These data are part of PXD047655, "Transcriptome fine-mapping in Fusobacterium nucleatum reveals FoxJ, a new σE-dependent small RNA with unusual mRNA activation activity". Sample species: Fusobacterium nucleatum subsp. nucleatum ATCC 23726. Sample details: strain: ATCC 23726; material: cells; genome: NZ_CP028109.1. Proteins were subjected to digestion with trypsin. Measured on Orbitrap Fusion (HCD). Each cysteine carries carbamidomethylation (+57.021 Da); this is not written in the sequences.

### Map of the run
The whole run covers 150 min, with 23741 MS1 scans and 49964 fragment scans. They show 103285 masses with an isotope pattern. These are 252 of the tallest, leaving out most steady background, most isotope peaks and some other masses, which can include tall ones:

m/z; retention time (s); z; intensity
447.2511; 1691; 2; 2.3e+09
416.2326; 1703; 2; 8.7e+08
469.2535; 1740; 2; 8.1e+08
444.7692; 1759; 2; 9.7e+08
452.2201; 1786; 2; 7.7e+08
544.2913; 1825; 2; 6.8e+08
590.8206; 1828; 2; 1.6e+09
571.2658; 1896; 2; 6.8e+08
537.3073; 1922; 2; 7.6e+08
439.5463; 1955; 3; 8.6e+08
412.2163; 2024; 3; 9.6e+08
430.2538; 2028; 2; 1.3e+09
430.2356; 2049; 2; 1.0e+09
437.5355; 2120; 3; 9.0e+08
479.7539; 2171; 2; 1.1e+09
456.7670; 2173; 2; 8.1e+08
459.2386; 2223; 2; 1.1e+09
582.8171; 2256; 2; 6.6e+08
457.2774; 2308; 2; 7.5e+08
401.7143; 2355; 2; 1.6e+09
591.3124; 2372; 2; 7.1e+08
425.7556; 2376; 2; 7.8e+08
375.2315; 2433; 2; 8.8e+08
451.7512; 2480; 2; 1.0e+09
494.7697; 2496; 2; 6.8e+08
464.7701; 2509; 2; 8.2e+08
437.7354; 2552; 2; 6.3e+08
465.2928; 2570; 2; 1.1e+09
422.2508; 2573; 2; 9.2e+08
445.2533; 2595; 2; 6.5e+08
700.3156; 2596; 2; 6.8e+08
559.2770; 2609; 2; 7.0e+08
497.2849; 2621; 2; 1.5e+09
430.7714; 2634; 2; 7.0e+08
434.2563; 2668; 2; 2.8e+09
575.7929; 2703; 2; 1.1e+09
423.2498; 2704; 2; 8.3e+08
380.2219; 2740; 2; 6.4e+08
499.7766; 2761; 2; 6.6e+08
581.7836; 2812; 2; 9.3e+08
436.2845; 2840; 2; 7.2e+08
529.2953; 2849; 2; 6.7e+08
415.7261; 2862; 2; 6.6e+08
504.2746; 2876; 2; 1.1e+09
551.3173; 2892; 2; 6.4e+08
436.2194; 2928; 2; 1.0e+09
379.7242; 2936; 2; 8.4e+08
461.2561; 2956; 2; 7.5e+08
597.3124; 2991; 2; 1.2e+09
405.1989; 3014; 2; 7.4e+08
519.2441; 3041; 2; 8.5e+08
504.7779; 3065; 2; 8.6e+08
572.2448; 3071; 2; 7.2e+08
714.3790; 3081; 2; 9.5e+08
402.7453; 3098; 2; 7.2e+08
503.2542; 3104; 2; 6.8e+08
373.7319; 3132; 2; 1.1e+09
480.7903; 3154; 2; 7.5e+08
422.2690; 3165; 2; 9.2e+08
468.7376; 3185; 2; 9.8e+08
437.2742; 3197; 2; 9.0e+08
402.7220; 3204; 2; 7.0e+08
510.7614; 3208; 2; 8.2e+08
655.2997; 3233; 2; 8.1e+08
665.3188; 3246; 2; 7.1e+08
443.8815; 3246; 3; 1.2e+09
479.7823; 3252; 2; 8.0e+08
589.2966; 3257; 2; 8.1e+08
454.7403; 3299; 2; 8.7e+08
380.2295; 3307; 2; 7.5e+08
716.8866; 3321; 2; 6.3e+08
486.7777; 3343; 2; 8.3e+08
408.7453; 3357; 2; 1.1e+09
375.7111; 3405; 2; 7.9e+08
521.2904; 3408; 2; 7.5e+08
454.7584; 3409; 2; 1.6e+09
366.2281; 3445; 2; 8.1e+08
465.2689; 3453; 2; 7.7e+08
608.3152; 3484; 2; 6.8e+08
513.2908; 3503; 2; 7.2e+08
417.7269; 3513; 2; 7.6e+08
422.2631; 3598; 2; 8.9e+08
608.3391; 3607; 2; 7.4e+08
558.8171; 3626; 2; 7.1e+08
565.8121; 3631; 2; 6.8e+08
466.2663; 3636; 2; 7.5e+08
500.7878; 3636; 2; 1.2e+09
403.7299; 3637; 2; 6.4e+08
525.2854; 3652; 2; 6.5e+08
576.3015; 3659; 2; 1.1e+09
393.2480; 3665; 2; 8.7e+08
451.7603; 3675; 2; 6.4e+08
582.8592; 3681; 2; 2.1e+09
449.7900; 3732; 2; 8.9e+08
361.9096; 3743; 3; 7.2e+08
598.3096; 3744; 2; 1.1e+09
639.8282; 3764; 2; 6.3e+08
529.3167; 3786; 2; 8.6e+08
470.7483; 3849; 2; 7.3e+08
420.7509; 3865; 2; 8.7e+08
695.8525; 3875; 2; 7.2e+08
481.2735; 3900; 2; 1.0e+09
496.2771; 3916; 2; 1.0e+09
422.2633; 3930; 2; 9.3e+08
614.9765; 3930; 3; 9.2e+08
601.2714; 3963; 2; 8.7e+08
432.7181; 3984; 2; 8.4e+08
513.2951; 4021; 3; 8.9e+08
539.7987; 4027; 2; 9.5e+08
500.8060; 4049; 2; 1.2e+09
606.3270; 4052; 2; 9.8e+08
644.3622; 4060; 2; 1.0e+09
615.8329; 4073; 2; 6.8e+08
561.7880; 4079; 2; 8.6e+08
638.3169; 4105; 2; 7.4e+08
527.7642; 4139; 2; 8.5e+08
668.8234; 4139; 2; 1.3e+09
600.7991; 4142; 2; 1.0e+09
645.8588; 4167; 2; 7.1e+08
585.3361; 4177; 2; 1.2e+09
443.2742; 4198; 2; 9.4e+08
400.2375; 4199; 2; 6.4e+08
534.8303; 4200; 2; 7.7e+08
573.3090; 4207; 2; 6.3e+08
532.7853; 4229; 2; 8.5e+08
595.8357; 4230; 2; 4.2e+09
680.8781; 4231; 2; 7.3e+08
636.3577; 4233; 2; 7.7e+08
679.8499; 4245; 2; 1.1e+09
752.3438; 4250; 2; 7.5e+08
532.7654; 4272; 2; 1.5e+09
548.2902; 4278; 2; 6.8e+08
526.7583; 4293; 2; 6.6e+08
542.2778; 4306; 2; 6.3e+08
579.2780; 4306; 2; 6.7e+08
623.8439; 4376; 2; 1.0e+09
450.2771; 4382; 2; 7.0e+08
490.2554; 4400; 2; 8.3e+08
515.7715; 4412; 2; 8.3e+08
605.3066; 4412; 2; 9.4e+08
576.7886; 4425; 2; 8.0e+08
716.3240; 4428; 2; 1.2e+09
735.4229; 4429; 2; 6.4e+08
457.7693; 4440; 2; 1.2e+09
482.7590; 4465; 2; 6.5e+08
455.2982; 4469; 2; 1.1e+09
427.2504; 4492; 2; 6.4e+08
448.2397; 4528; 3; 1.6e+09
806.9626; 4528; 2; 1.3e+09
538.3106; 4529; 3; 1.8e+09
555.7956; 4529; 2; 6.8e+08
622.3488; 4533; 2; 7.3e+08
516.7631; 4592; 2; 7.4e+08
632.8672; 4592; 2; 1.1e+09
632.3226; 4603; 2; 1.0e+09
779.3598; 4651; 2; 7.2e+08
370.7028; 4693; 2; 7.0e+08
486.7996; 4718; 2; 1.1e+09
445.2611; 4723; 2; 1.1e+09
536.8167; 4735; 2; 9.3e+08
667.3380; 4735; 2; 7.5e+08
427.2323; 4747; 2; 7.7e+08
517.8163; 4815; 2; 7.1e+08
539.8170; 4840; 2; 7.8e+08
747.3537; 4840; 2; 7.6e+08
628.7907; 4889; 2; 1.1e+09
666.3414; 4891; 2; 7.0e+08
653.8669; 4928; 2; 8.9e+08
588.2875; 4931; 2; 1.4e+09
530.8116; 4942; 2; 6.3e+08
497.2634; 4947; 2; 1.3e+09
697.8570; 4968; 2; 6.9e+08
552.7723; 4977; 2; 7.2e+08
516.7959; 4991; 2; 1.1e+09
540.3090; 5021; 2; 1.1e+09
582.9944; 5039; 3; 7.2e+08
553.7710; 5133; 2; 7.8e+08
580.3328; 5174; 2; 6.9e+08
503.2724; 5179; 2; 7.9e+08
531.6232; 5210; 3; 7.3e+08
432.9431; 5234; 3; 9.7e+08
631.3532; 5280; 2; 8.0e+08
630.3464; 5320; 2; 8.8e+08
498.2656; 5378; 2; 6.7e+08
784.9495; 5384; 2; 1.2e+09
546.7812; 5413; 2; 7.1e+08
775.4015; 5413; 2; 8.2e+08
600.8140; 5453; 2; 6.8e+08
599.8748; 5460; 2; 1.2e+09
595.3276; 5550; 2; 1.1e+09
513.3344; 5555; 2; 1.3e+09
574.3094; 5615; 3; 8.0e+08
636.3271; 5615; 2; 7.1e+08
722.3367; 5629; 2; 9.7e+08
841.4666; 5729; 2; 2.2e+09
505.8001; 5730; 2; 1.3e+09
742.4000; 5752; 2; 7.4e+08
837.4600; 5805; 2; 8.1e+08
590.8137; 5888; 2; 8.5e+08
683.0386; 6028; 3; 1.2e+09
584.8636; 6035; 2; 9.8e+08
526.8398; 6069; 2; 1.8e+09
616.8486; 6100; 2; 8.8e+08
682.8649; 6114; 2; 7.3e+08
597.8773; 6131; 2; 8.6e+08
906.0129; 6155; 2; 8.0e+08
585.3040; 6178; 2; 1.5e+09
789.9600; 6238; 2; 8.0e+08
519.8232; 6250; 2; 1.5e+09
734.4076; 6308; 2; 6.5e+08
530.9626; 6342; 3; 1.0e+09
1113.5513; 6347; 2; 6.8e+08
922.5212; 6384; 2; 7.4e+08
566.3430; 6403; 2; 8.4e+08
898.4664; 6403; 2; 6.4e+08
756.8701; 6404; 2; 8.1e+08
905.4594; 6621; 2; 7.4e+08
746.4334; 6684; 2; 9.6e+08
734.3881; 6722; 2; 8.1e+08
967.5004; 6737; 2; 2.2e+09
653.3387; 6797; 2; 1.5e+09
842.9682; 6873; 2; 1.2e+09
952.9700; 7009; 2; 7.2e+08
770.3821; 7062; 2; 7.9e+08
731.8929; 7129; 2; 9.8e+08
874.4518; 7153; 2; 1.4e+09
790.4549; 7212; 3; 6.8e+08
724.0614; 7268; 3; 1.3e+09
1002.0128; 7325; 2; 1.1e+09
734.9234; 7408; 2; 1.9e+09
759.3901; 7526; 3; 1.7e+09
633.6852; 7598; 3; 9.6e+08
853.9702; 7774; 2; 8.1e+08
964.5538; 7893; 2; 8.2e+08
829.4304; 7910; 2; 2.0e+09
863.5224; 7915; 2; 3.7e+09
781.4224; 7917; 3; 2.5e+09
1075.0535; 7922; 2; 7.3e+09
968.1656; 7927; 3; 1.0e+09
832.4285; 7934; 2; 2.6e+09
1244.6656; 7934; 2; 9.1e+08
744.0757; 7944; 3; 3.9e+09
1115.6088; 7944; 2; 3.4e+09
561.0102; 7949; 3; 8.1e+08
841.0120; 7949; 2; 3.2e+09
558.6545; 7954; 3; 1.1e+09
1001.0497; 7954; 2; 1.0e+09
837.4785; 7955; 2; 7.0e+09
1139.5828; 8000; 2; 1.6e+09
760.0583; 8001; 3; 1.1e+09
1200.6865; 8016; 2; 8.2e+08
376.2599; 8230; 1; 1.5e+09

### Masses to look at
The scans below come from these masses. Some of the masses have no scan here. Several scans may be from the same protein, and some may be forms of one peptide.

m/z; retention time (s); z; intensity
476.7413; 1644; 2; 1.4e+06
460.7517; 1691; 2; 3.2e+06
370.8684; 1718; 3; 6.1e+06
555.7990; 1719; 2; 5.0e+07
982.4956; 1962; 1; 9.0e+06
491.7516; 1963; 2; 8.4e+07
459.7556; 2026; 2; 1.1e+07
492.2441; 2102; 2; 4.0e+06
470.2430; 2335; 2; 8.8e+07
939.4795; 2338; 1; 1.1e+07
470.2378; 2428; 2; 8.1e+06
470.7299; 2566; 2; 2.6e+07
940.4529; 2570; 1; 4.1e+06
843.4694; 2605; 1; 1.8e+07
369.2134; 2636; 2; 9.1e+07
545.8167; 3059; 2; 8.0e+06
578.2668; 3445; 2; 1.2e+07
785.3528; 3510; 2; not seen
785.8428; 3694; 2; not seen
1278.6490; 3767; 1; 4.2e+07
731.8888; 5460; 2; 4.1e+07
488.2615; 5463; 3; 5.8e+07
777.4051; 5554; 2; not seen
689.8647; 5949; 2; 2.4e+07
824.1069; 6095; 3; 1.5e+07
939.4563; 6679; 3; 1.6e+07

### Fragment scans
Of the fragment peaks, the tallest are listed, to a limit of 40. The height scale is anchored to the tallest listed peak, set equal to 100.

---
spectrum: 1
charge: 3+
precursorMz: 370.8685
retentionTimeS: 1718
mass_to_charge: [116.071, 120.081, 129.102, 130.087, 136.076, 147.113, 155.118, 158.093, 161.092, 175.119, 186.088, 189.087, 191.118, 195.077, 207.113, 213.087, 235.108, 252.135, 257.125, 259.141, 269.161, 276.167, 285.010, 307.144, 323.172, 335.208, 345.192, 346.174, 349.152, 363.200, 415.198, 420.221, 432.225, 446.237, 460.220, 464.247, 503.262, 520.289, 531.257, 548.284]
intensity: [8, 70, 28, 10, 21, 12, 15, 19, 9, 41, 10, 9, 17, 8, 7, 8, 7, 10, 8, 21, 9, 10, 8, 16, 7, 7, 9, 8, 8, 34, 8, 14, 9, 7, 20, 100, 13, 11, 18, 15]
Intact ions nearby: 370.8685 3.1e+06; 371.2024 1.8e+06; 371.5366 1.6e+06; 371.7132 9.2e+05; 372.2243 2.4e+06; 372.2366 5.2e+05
Fragment assignments: 136.076 -> imm. Y, 158.093 -> y1-NH3, 161.092 -> int. TS-CO, 175.119 -> y1, 186.088 -> int. AN, 189.087 -> int. TS, 207.113 -> int. YA-CO, 235.108 -> int. YA, 257.125 -> int. ANA, 259.141 -> y2-NH3, 276.167 -> y2, 335.208 -> a3, 345.192 -> b3-H2O, 346.174 -> b3-NH3, 349.152 -> int. YAN, 363.200 -> b3, 446.237 -> y4-H2O, 460.220 -> b4-NH3, 464.247 -> y4, 520.289 -> a5, 531.257 -> b5-NH3, 548.284 -> b5
Peptide call: KYANAVTSTR, very strong, 99%
Protein: TonB-dependent receptor plug domain protein (HMPREF0397_0113, D5RA78)

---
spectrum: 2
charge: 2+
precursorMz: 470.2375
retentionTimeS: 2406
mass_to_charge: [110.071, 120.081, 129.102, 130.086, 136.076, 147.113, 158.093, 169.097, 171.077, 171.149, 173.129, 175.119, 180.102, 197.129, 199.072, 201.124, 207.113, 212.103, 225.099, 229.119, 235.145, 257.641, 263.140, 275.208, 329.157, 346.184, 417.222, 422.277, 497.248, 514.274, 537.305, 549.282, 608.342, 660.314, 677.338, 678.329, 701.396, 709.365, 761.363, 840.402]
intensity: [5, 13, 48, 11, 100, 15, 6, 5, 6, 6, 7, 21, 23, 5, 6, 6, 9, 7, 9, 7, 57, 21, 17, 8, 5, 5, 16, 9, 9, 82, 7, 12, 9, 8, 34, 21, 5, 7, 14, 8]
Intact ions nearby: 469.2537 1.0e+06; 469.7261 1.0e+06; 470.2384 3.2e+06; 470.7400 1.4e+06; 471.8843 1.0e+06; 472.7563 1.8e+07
Fragment assignments: 136.076 -> imm. Y, 158.093 -> y1-NH3, 169.097 -> int. PA, 175.119 -> y1, 235.145 -> a2, 257.641 -> y5²⁺, 263.140 -> b2, 329.157 -> y3-NH3, 346.184 -> y3, 417.222 -> y4, 497.248 -> y5-NH3, 514.274 -> y5, 660.314 -> y6-NH3, 677.338 -> y6, 840.402 -> y7
Peptide call: VYYPANGR, very strong, 99%
Protein: TonB-dependent receptor plug domain protein (HMPREF0397_0113, D5RA78)

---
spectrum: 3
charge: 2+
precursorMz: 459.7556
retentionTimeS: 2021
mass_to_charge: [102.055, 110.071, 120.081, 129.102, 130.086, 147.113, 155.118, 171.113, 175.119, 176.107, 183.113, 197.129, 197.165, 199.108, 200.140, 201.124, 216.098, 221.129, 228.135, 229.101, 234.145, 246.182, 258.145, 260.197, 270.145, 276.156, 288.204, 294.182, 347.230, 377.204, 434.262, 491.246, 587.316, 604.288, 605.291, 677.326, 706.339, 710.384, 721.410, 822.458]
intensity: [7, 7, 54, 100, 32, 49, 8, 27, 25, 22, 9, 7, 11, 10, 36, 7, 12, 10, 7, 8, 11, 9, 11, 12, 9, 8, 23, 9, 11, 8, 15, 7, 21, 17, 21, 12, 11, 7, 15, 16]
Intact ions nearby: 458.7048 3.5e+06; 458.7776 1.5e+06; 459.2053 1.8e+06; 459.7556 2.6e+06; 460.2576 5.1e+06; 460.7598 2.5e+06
Fragment assignments: 102.055 -> imm. E, 129.102 -> y1-H2O, 130.086 -> y1-NH3, 147.113 -> y1, 258.145 -> y2-H2O, 276.156 -> y2, 377.204 -> y3, 491.246 -> y4, 677.326 -> y5
Peptide call: KIWNTEK, very strong, 99%
Protein: FCD domain protein (HMPREF0397_1554, D5REB9)

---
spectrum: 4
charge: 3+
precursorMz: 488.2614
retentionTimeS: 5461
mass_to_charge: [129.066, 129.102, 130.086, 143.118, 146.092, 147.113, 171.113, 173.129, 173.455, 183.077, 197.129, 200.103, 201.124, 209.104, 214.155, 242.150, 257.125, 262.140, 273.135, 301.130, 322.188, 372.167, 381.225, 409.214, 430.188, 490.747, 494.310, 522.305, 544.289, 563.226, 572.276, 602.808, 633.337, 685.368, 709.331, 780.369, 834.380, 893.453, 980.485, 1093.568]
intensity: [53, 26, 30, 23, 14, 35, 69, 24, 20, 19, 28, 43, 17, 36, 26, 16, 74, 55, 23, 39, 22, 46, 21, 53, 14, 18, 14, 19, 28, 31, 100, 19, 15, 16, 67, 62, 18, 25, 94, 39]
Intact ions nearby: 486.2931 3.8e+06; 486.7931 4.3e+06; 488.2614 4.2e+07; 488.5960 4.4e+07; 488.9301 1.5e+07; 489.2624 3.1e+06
Fragment assignments: 129.066 -> int. GA, 129.102 -> y1-H2O, 130.086 -> y1-NH3, 143.118 -> a2, 147.113 -> y1, 171.113 -> b2, 173.129 -> int. LS-CO, 200.103 -> int. AQ, 201.124 -> int. LS, 209.104 -> int. AH, 214.155 -> a3, 242.150 -> b3, 257.125 -> int. GAQ, 262.140 -> y2, 273.135 -> int. HY-CO, 301.130 -> int. HY, 322.188 -> int. LAH, 372.167 -> int. AHY, 490.747 -> y8²⁺, 563.226 -> int. HYFD, 572.276 -> y4, 602.808 -> y10-NH3²⁺, 709.331 -> y5, 780.369 -> y6, 893.453 -> y7, 980.485 -> y8, 1093.568 -> y9
Peptide call: IGAQLSLAHYFDK, very strong, 99%
Protein: TonB-dependent receptor plug domain protein (HMPREF0397_0113, D5RA78)

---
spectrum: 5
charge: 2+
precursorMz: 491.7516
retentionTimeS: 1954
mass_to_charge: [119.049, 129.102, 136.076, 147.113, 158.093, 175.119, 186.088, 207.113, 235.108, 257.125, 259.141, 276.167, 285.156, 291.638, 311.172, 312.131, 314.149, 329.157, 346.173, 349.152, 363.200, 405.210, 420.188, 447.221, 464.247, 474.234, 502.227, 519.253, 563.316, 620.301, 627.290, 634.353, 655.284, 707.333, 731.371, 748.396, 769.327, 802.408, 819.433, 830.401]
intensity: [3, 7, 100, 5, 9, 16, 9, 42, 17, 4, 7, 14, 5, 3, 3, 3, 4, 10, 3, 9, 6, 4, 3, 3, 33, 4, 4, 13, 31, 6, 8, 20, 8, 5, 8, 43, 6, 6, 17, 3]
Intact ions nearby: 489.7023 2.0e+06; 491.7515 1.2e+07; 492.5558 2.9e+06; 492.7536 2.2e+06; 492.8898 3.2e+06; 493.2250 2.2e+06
Relative to scan 1, the neutral mass is about 128.10 Da lighter. The peaks in common include scan 1's y1, y2 and y4. Moved by the same mass: that scan's b3 to 235.108 (b2 here), b5 to 420.188 (b4 here).
Fragment assignments: 136.076 -> imm. Y, 158.093 -> y1-NH3, 175.119 -> y1, 186.088 -> int. AN, 207.113 -> a2, 235.108 -> b2, 257.125 -> int. ANA, 259.141 -> y2-NH3, 276.167 -> y2, 285.156 -> int. NAV, 346.173 -> y3-NH3, 349.152 -> b3, 363.200 -> y3, 420.188 -> b4, 447.221 -> y4-NH3, 464.247 -> y4, 502.227 -> b5-NH3, 519.253 -> b5, 563.316 -> y5, 620.301 -> b6, 634.353 -> y6, 707.333 -> b7, 731.371 -> y7-NH3, 748.396 -> y7, 802.408 -> y8-NH3, 819.433 -> y8
Peptide call: YANAVTSTR, very strong, 99%
Protein: TonB-dependent receptor plug domain protein (HMPREF0397_0113, D5RA78)
Probably mixed in: GRDYYNSTNETR, 3+, precursor 492.56. Ions: 329.157 -> b3, 405.210 -> y3, 655.284 -> b5, 769.327 -> b6

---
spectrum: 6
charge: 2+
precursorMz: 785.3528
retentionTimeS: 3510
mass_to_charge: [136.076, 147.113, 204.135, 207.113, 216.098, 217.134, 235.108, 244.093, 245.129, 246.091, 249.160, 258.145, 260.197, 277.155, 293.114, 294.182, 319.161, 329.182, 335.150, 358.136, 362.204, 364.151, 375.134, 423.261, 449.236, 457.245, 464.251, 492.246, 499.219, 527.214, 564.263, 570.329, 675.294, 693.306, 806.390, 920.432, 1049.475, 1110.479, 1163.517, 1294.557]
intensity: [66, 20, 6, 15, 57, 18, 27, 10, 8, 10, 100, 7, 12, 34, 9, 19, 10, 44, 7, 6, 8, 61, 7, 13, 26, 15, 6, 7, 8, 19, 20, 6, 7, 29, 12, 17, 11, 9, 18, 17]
Fragment assignments: 147.113 -> y1, 204.135 -> y2, 216.098 -> b2, 319.161 -> y3, 1110.479 -> y10
Peptide call: TNPFSSNNQNFDGK, strong, 90%
Protein: TonB-dependent receptor plug domain protein (HMPREF0397_0113, D5RA78)

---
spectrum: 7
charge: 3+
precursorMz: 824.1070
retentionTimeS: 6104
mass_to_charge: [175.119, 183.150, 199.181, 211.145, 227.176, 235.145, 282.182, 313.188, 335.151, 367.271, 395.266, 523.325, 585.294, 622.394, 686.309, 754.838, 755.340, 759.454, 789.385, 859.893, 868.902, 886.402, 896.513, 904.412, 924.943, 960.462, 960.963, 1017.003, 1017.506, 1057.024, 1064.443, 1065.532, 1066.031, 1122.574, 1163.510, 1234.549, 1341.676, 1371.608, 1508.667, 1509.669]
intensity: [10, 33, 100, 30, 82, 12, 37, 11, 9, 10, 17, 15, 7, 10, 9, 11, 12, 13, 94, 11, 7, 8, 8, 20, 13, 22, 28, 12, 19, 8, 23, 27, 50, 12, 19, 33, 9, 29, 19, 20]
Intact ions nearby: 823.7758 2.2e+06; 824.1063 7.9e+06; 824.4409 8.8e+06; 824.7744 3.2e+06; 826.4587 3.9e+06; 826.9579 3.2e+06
Fragment assignments: -
Peptide call: none found

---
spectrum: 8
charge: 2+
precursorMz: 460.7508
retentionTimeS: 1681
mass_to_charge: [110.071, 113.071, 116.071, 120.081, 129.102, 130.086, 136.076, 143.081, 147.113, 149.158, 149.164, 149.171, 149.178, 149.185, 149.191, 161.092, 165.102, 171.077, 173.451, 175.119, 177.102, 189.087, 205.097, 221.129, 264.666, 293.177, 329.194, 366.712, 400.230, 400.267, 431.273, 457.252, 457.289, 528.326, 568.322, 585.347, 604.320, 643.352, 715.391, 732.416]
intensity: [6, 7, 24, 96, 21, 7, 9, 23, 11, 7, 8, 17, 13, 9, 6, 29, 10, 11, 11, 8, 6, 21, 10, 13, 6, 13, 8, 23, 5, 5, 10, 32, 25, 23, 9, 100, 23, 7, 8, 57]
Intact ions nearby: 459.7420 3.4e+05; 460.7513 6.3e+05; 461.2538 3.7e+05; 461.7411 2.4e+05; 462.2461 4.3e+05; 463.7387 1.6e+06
Fragment assignments: 120.081 -> imm. F, 129.102 -> y1-H2O, 130.086 -> y1-NH3, 147.113 -> y1, 161.092 -> a2, 171.077 -> b2-H2O, 177.102 -> int. FG-CO, 189.087 -> b2, 205.097 -> int. FG, 264.666 -> y5²⁺, 293.177 -> y6²⁺, 366.712 -> y7²⁺, 400.267 -> y3, 457.289 -> y4, 528.326 -> y5, 568.322 -> y6-NH3, 585.347 -> y6, 715.391 -> y7-NH3, 732.416 -> y7
Peptide call: STFGAGPRK, very strong, 99%
Protein: TonB-dependent receptor plug domain protein (HMPREF0397_0113, D5RA78)

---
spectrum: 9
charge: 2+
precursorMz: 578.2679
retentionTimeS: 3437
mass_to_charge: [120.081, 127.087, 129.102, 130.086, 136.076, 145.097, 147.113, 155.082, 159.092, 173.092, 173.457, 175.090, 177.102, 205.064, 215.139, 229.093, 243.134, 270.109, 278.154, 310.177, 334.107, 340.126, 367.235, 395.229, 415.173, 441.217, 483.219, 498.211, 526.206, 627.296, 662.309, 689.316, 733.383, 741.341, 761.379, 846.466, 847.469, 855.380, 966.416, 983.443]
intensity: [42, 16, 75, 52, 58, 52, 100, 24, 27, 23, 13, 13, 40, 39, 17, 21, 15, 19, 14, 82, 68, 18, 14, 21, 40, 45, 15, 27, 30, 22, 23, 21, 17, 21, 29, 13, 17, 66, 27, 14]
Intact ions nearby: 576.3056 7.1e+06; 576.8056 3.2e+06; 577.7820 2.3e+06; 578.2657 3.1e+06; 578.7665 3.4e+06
Fragment assignments: 129.102 -> y1-H2O, 130.086 -> y1-NH3, 136.076 -> imm. Y, 145.097 -> a2, 147.113 -> y1, 155.082 -> b2-H2O, 159.092 -> imm. W, 173.092 -> b2, 229.093 -> int. NN, 310.177 -> y2, 415.173 -> int. NNW, 441.217 -> y3, 627.296 -> y4, 741.341 -> y5, 855.380 -> y6, 966.416 -> y7-NH3, 983.443 -> y7
Peptide call: ATQNNWMYK, very strong, 99%
Protein: FCD domain protein (HMPREF0397_1554, D5REB9)

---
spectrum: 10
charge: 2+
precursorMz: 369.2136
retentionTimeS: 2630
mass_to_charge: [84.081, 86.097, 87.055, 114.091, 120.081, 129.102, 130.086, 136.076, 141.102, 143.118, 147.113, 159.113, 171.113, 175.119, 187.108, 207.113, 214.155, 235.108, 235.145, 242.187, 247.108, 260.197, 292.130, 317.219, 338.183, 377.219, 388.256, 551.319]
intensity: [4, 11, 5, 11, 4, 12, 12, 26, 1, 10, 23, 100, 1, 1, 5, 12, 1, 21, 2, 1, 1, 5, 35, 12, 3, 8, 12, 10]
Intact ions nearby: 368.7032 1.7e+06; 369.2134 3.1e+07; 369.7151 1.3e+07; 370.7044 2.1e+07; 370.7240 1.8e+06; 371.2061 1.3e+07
Fragment assignments: 84.081 -> imm. K-NH3, 86.097 -> imm. L/I, 129.102 -> y1-H2O, 130.086 -> y1-NH3, 136.076 -> imm. Y, 143.118 -> int. GI-CO, 147.113 -> y1, 159.113 -> a2, 171.113 -> int. GI, 187.108 -> b2, 207.113 -> int. YA-CO, 235.108 -> int. YA, 242.187 -> y2-H2O, 260.197 -> y2, 292.130 -> int. YAG, 317.219 -> y3, 388.256 -> y4, 551.319 -> y5
Peptide call: SVYAGIK, very strong, 99%
Protein: TonB-dependent receptor plug domain protein (HMPREF0397_0113, D5RA78)

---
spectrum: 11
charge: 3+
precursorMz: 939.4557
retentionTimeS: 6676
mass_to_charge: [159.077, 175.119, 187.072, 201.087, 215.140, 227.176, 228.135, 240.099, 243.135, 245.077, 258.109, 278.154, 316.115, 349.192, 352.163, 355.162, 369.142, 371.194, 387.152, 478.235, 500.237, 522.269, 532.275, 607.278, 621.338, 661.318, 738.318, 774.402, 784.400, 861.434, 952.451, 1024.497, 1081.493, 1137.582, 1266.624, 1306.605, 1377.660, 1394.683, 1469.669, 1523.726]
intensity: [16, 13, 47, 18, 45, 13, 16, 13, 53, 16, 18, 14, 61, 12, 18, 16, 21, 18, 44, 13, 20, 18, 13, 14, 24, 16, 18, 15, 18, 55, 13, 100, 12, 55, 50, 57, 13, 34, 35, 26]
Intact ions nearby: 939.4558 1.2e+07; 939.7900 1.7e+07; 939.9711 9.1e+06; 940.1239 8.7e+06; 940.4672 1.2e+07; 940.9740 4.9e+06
Fragment assignments: -
Peptide call: no reliable match
Seems to contain ions of: EILEQEIYSLEEVER, 2+, precursor 939.97. Ions: 175.119 -> y1, 243.135 -> b2, 532.275 -> y4, 661.318 -> y5, 774.402 -> y6, 861.434 -> y7, 1024.497 -> y8, 1137.582 -> y9, 1266.624 -> y10, 1394.683 -> y11, 1523.726 -> y12

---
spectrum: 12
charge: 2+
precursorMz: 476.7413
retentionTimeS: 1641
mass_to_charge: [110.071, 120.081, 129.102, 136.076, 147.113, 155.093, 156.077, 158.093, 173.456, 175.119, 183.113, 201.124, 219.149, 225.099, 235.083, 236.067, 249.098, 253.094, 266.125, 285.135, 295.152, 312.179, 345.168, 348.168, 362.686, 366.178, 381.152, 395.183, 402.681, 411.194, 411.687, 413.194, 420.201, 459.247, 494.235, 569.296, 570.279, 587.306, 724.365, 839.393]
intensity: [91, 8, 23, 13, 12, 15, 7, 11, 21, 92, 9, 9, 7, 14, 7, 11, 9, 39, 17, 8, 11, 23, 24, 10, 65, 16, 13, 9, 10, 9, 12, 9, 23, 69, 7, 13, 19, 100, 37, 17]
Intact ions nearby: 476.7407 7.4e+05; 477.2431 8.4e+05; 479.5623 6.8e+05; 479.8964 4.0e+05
Fragment assignments: 110.071 -> imm. H, 120.081 -> imm. F, 158.093 -> y1-NH3, 175.119 -> y1, 201.124 -> a2, 225.099 -> int. DH-CO, 253.094 -> int. DH, 266.125 -> int. HQ, 285.135 -> int. FH, 295.152 -> y2-NH3, 312.179 -> y2, 348.168 -> b3-H2O, 362.686 -> y5²⁺, 366.178 -> b3, 381.152 -> int. DHQ, 411.194 -> y6-H2O²⁺, 411.687 -> y6-NH3²⁺, 413.194 -> int. HQF, 420.201 -> y6²⁺, 459.247 -> y3, 494.235 -> b4, 569.296 -> y4-H2O, 570.279 -> y4-NH3, 587.306 -> y4, 724.365 -> y5, 839.393 -> y6
Peptide call: IDHQFHR, very strong, 99%
Protein: FCD domain protein (HMPREF0397_1554, D5REB9)

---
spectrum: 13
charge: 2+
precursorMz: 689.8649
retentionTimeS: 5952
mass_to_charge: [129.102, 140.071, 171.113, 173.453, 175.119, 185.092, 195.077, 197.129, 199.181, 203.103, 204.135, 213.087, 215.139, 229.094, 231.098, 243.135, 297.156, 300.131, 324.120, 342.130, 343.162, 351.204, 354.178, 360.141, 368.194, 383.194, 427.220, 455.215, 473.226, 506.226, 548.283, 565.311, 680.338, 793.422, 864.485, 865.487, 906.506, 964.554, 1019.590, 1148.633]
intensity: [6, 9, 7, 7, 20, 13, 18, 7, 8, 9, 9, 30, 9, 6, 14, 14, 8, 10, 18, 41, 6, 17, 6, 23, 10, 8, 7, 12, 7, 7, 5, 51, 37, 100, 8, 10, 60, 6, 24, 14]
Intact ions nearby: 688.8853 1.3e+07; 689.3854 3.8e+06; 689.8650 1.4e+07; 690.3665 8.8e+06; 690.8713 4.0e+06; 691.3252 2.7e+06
Fragment assignments: 175.119 -> y1, 203.103 -> a2, 213.087 -> b2-H2O, 215.139 -> int. EL-CO, 231.098 -> b2, 243.135 -> int. EL, 342.130 -> b3-H2O, 343.162 -> int. LDN, 360.141 -> b3, 455.215 -> b4-H2O, 473.226 -> b4, 506.226 -> int. LDNY, 548.283 -> y4-NH3, 565.311 -> y4, 680.338 -> y5, 793.422 -> y6, 906.506 -> y7, 1019.590 -> y8, 1148.633 -> y9
Peptide call: ETELILDNYLR, very strong, 99%
Protein: FCD domain protein (HMPREF0397_1554, D5REB9)

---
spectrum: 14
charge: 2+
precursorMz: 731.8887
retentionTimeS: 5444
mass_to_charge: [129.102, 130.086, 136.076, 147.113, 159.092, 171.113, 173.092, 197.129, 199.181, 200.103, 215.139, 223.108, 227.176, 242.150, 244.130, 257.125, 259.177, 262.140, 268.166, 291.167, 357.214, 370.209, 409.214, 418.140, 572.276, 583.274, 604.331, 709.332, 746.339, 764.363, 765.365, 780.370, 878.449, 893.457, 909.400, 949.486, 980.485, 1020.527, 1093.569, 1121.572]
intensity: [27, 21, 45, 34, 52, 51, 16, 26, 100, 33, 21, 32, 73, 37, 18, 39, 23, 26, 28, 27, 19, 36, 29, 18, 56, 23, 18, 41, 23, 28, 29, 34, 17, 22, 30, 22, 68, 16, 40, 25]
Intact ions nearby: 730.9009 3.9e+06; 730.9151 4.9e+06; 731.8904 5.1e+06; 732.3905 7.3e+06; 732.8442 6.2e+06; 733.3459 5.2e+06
The same neutral mass as scan 4, in a different charge state and at about the same time. Shared peaks include that scan's y1, y2, y4, y5, y6, y7, y8 and y9.
Fragment assignments: 129.102 -> y1-H2O, 130.086 -> y1-NH3, 136.076 -> imm. Y, 147.113 -> y1, 171.113 -> b2, 200.103 -> int. AQ, 242.150 -> b3, 244.130 -> y2-H2O, 257.125 -> int. GAQ, 262.140 -> y2, 370.209 -> b4, 572.276 -> y4, 709.332 -> y5, 780.370 -> y6, 893.457 -> y7, 980.485 -> y8, 1093.569 -> y9
Peptide call: IGAQLSLAHYFDK, very strong, 99%
Protein: TonB-dependent receptor plug domain protein (HMPREF0397_0113, D5RA78)

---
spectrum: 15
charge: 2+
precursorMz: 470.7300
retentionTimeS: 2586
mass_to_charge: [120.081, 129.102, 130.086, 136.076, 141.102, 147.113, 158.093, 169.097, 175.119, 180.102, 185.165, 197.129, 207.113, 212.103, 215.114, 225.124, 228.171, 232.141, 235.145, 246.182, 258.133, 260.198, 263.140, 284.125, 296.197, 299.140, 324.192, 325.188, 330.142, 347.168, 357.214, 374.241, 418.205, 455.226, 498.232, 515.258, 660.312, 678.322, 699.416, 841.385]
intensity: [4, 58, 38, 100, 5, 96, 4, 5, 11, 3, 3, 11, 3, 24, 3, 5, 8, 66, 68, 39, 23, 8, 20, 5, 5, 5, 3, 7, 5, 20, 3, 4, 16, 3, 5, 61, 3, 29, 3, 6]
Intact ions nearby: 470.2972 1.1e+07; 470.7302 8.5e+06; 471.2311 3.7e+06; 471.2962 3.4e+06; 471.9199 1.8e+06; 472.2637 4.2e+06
Compared with scan 2, the neutral mass is about 0.99 Da heavier. The peaks in common include scan 2's b2 and y1. Moved by the same mass, divided by the ion's charge: that scan's y3 to 347.168, y4 to 418.205, y5 to 515.258, y5²⁺ to 258.133, y6 to 678.322.
Fragment assignments: 136.076 -> imm. Y, 141.102 -> int. PA-CO, 158.093 -> y1-NH3, 169.097 -> int. PA, 175.119 -> y1, 215.114 -> y2-NH3, 232.141 -> y2, 235.145 -> a2, 258.133 -> y5²⁺, 263.140 -> b2, 284.125 -> int. PAN[+0.9840], 330.142 -> y3-NH3, 347.168 -> y3, 418.205 -> y4, 498.232 -> y5-NH3, 515.258 -> y5, 678.322 -> y6, 841.385 -> y7
Peptide call: VYYPAN[+0.9840]GR, very strong, 99%
Protein: TonB-dependent receptor plug domain protein (HMPREF0397_0113, D5RA78)

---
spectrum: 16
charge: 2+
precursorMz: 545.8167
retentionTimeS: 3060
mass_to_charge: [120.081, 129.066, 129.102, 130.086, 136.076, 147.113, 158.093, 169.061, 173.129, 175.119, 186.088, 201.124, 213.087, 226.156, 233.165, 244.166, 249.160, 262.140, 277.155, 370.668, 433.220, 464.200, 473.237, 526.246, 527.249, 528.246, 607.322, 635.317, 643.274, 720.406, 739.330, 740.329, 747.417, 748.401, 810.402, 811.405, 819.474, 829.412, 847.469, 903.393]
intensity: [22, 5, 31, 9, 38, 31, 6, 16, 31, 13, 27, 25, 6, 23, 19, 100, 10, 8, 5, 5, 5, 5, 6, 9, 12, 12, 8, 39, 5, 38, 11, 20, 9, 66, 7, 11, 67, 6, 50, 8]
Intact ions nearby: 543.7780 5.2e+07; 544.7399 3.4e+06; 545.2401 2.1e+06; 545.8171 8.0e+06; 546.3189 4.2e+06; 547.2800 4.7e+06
Fragment assignments: 129.102 -> y1-H2O, 130.086 -> y1-NH3, 136.076 -> imm. Y, 147.113 -> y1, 226.156 -> y2-H2O, 244.166 -> y2, 249.160 -> int. YI-CO, 277.155 -> int. YI, 607.322 -> a5, 635.317 -> b5, 720.406 -> a6, 748.401 -> b6, 819.474 -> a7, 847.469 -> b7
Peptide call: ERVSYIVPK, very strong, 98%
Protein: TonB-dependent receptor plug domain protein (HMPREF0397_0113, D5RA78)

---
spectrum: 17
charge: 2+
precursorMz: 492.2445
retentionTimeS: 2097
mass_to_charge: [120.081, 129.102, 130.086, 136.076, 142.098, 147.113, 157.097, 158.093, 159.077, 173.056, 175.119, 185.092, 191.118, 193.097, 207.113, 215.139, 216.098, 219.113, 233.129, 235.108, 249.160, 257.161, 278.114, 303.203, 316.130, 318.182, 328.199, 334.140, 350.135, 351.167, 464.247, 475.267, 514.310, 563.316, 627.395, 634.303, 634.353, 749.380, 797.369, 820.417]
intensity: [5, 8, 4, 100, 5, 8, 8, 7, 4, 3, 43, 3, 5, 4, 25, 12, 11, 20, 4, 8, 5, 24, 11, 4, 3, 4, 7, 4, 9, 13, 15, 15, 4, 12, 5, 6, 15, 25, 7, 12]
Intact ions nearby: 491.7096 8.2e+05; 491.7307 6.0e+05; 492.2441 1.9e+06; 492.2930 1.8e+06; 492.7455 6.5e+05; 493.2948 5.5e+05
Compared with scan 5, this peptide measures about 0.99 Da heavier. Shared peaks include scan 5's b2, y1, y4, y5 and y6. Moved by the same mass: that scan's b3 to 350.135, y7 to 749.380, y8 to 820.417.
Fragment assignments: 136.076 -> imm. Y, 158.093 -> y1-NH3, 175.119 -> y1, 207.113 -> a2, 235.108 -> b2, 350.135 -> b3, 464.247 -> y4, 563.316 -> y5, 634.353 -> y6, 749.380 -> y7, 820.417 -> y8
Peptide call: YAN[+0.9840]AVTSTR, very strong, 99%
Protein: TonB-dependent receptor plug domain protein (HMPREF0397_0113, D5RA78)

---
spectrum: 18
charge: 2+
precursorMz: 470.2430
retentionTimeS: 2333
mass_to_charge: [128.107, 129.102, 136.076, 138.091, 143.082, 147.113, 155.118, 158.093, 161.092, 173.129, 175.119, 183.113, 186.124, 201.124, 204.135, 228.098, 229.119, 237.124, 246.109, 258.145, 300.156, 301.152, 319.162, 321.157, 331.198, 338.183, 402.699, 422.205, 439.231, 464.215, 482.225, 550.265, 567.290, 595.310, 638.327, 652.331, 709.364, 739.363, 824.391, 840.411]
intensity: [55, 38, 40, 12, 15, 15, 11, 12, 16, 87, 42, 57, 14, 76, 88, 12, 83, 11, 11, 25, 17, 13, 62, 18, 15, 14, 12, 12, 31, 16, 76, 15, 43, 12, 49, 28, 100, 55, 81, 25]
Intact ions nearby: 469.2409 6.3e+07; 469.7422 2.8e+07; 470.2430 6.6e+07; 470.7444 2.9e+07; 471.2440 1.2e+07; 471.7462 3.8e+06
Fragment assignments: 129.102 -> y1-H2O, 136.076 -> imm. Y, 147.113 -> y1, 173.129 -> a2, 183.113 -> b2-H2O, 186.124 -> y2-H2O, 201.124 -> b2, 204.135 -> y2, 228.098 -> int. TSG-H2O, 246.109 -> int. TSG, 258.145 -> int. SGI, 301.152 -> y3-H2O, 319.162 -> y3, 464.215 -> y4-H2O, 482.225 -> y4, 595.310 -> y5, 652.331 -> y6, 739.363 -> y7, 840.411 -> y8
Peptide call: VTSGIYDGK, very strong, 99%
Protein: TonB-dependent receptor plug domain protein (HMPREF0397_0113, D5RA78)
Probably mixed in: LDAAQTYR, 2+, precursor 469.24. Ions: 175.119 -> y1, 229.119 -> b2, 300.156 -> b3, 338.183 -> y2, 439.231 -> y3, 567.290 -> y4, 638.327 -> y5, 709.364 -> y6, 824.391 -> y7

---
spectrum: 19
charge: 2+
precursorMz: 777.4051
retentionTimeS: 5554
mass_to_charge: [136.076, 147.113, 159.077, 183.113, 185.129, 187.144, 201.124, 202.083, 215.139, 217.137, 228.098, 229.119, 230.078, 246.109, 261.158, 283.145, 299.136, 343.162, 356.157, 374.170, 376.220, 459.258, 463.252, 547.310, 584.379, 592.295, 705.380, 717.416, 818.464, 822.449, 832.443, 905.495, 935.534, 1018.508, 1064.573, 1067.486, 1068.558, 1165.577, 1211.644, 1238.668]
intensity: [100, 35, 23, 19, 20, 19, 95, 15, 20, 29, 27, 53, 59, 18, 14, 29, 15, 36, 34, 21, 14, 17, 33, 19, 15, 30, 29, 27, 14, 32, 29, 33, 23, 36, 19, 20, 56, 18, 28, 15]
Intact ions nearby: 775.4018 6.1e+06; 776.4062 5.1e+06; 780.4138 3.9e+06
Fragment assignments: 136.076 -> imm. Y, 147.113 -> y1, 202.083 -> a2, 230.078 -> b2, 343.162 -> b3, 822.449 -> y7, 935.534 -> y8, 1064.573 -> y9, 1211.644 -> y10
Peptide call: NDIFEIGLRDAYK, very strong, 99%
Protein: TonB-dependent receptor plug domain protein (HMPREF0397_0113, D5RA78)
Probably mixed in: TGSAGIYSIIESGATK, 2+, precursor 777.91. Ions: 159.077 -> b2, 246.109 -> b3, 374.170 -> b5, 376.220 -> y4, 463.252 -> y5, 592.295 -> y6, 705.380 -> y7, 818.464 -> y8, 905.495 -> y9, 1068.558 -> y10, 1238.668 -> y12

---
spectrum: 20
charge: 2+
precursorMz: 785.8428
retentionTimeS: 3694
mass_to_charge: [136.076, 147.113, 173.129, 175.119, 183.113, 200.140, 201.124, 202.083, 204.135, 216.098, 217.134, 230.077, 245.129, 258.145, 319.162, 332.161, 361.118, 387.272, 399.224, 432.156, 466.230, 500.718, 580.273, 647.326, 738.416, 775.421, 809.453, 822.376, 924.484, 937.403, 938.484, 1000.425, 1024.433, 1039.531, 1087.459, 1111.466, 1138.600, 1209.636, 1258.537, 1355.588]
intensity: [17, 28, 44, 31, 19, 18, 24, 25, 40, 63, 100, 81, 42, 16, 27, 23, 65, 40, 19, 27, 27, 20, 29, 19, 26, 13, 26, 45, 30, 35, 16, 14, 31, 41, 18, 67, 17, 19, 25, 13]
Against scan 6, this peptide measures about 0.98 Da heavier. The peaks in common include that scan's b2, y1, y2 and y3. Shifted by that mass: that scan's y10 to 1111.466.
Fragment assignments: 147.113 -> y1, 204.135 -> y2, 216.098 -> b2, 319.162 -> y3, 332.161 -> int. PFS, 466.230 -> y4, 580.273 -> y5, 822.376 -> y7, 937.403 -> y8, 1024.433 -> y9, 1111.466 -> y10, 1258.537 -> y11, 1355.588 -> y12
Peptide call: TNPFSSN[+0.9840]NQNFDGK, strong, 95%
Protein: TonB-dependent receptor plug domain protein (HMPREF0397_0113, D5RA78)

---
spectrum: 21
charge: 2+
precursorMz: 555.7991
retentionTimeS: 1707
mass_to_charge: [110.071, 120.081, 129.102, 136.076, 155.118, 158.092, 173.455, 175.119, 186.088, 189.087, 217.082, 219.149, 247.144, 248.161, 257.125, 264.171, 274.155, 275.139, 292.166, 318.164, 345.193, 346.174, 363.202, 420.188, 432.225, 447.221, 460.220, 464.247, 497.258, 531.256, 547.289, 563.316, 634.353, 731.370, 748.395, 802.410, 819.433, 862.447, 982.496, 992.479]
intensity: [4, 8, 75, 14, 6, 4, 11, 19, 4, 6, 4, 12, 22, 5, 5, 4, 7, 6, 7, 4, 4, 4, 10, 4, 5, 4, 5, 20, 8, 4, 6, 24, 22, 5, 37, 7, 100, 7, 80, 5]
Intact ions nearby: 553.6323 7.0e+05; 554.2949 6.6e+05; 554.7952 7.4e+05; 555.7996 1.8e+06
Same neutral mass as scan 1, in a different charge state and at about the same time. Recurring here: scan 1's b3, y1 and y4.
Fragment assignments: 136.076 -> imm. Y, 158.092 -> y1-NH3, 175.119 -> y1, 186.088 -> int. AN, 189.087 -> int. TS, 257.125 -> int. ANA, 264.171 -> a2, 274.155 -> b2-H2O, 275.139 -> b2-NH3, 292.166 -> b2, 345.193 -> b3-H2O, 346.174 -> b3-NH3, 363.202 -> b3, 420.188 -> int. YANA, 447.221 -> y4-NH3, 460.220 -> b4-NH3, 464.247 -> y4, 531.256 -> b5-NH3, 547.289 -> p-NH3²⁺, 563.316 -> y5, 634.353 -> y6, 731.370 -> b7-NH3, 748.395 -> b7, 802.410 -> y8-NH3, 819.433 -> y8, 982.496 -> y9
Peptide call: KYANAVTSTR, very strong, 99%
Protein: TonB-dependent receptor plug domain protein (HMPREF0397_0113, D5RA78)

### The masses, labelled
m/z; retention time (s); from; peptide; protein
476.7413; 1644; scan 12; IDHQFHR; FCD domain protein (D5REB9)
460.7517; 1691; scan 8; STFGAGPRK; TonB-dependent receptor plug domain protein (D5RA78)
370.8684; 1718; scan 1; KYANAVTSTR; TonB-dependent receptor plug domain protein (D5RA78)
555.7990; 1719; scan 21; KYANAVTSTR; TonB-dependent receptor plug domain protein (D5RA78)
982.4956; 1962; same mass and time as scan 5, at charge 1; YANAVTSTR; TonB-dependent receptor plug domain protein (D5RA78)
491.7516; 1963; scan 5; YANAVTSTR; TonB-dependent receptor plug domain protein (D5RA78)
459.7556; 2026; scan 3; KIWNTEK; FCD domain protein (D5REB9)
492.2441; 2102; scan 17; YAN[+0.9840]AVTSTR; TonB-dependent receptor plug domain protein (D5RA78)
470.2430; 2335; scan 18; VTSGIYDGK; TonB-dependent receptor plug domain protein (D5RA78)
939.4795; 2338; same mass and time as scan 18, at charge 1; VTSGIYDGK; TonB-dependent receptor plug domain protein (D5RA78)
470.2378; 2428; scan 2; VYYPANGR; TonB-dependent receptor plug domain protein (D5RA78)
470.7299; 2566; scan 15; VYYPAN[+0.9840]GR; TonB-dependent receptor plug domain protein (D5RA78)
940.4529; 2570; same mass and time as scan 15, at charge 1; VYYPAN[+0.9840]GR; TonB-dependent receptor plug domain protein (D5RA78)
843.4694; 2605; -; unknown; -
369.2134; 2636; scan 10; SVYAGIK; TonB-dependent receptor plug domain protein (D5RA78)
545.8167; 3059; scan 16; ERVSYIVPK; TonB-dependent receptor plug domain protein (D5RA78)
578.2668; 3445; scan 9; ATQNNWMYK; FCD domain protein (D5REB9)
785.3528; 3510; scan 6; TNPFSSNNQNFDGK; TonB-dependent receptor plug domain protein (D5RA78)
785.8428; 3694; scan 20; TNPFSSN[+0.9840]NQNFDGK; TonB-dependent receptor plug domain protein (D5RA78)
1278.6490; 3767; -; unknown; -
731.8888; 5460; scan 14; IGAQLSLAHYFDK; TonB-dependent receptor plug domain protein (D5RA78)
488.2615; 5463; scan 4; IGAQLSLAHYFDK; TonB-dependent receptor plug domain protein (D5RA78)
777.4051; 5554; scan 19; NDIFEIGLRDAYK; TonB-dependent receptor plug domain protein (D5RA78)
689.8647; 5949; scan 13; ETELILDNYLR; FCD domain protein (D5REB9)
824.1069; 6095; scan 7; unknown; -
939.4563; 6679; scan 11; unknown; -

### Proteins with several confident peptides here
- Scans 1, 2, 4, 5, 6, 8, 10, 14, 15, 16, 17, 18, 19, 20 and 21: 10 peptides of TonB-dependent receptor plug domain protein (HMPREF0397_0113, D5RA78). These scans cover residues 458-470, 492-505, 509-521, 526-543 and 621-654 of its 657 residues.
- Scans 3, 9, 12 and 13: 4 peptides of FCD domain protein (HMPREF0397_1554, D5REB9). These scans cover residues 140-146, 151-170 and 223-229 of its 235 residues.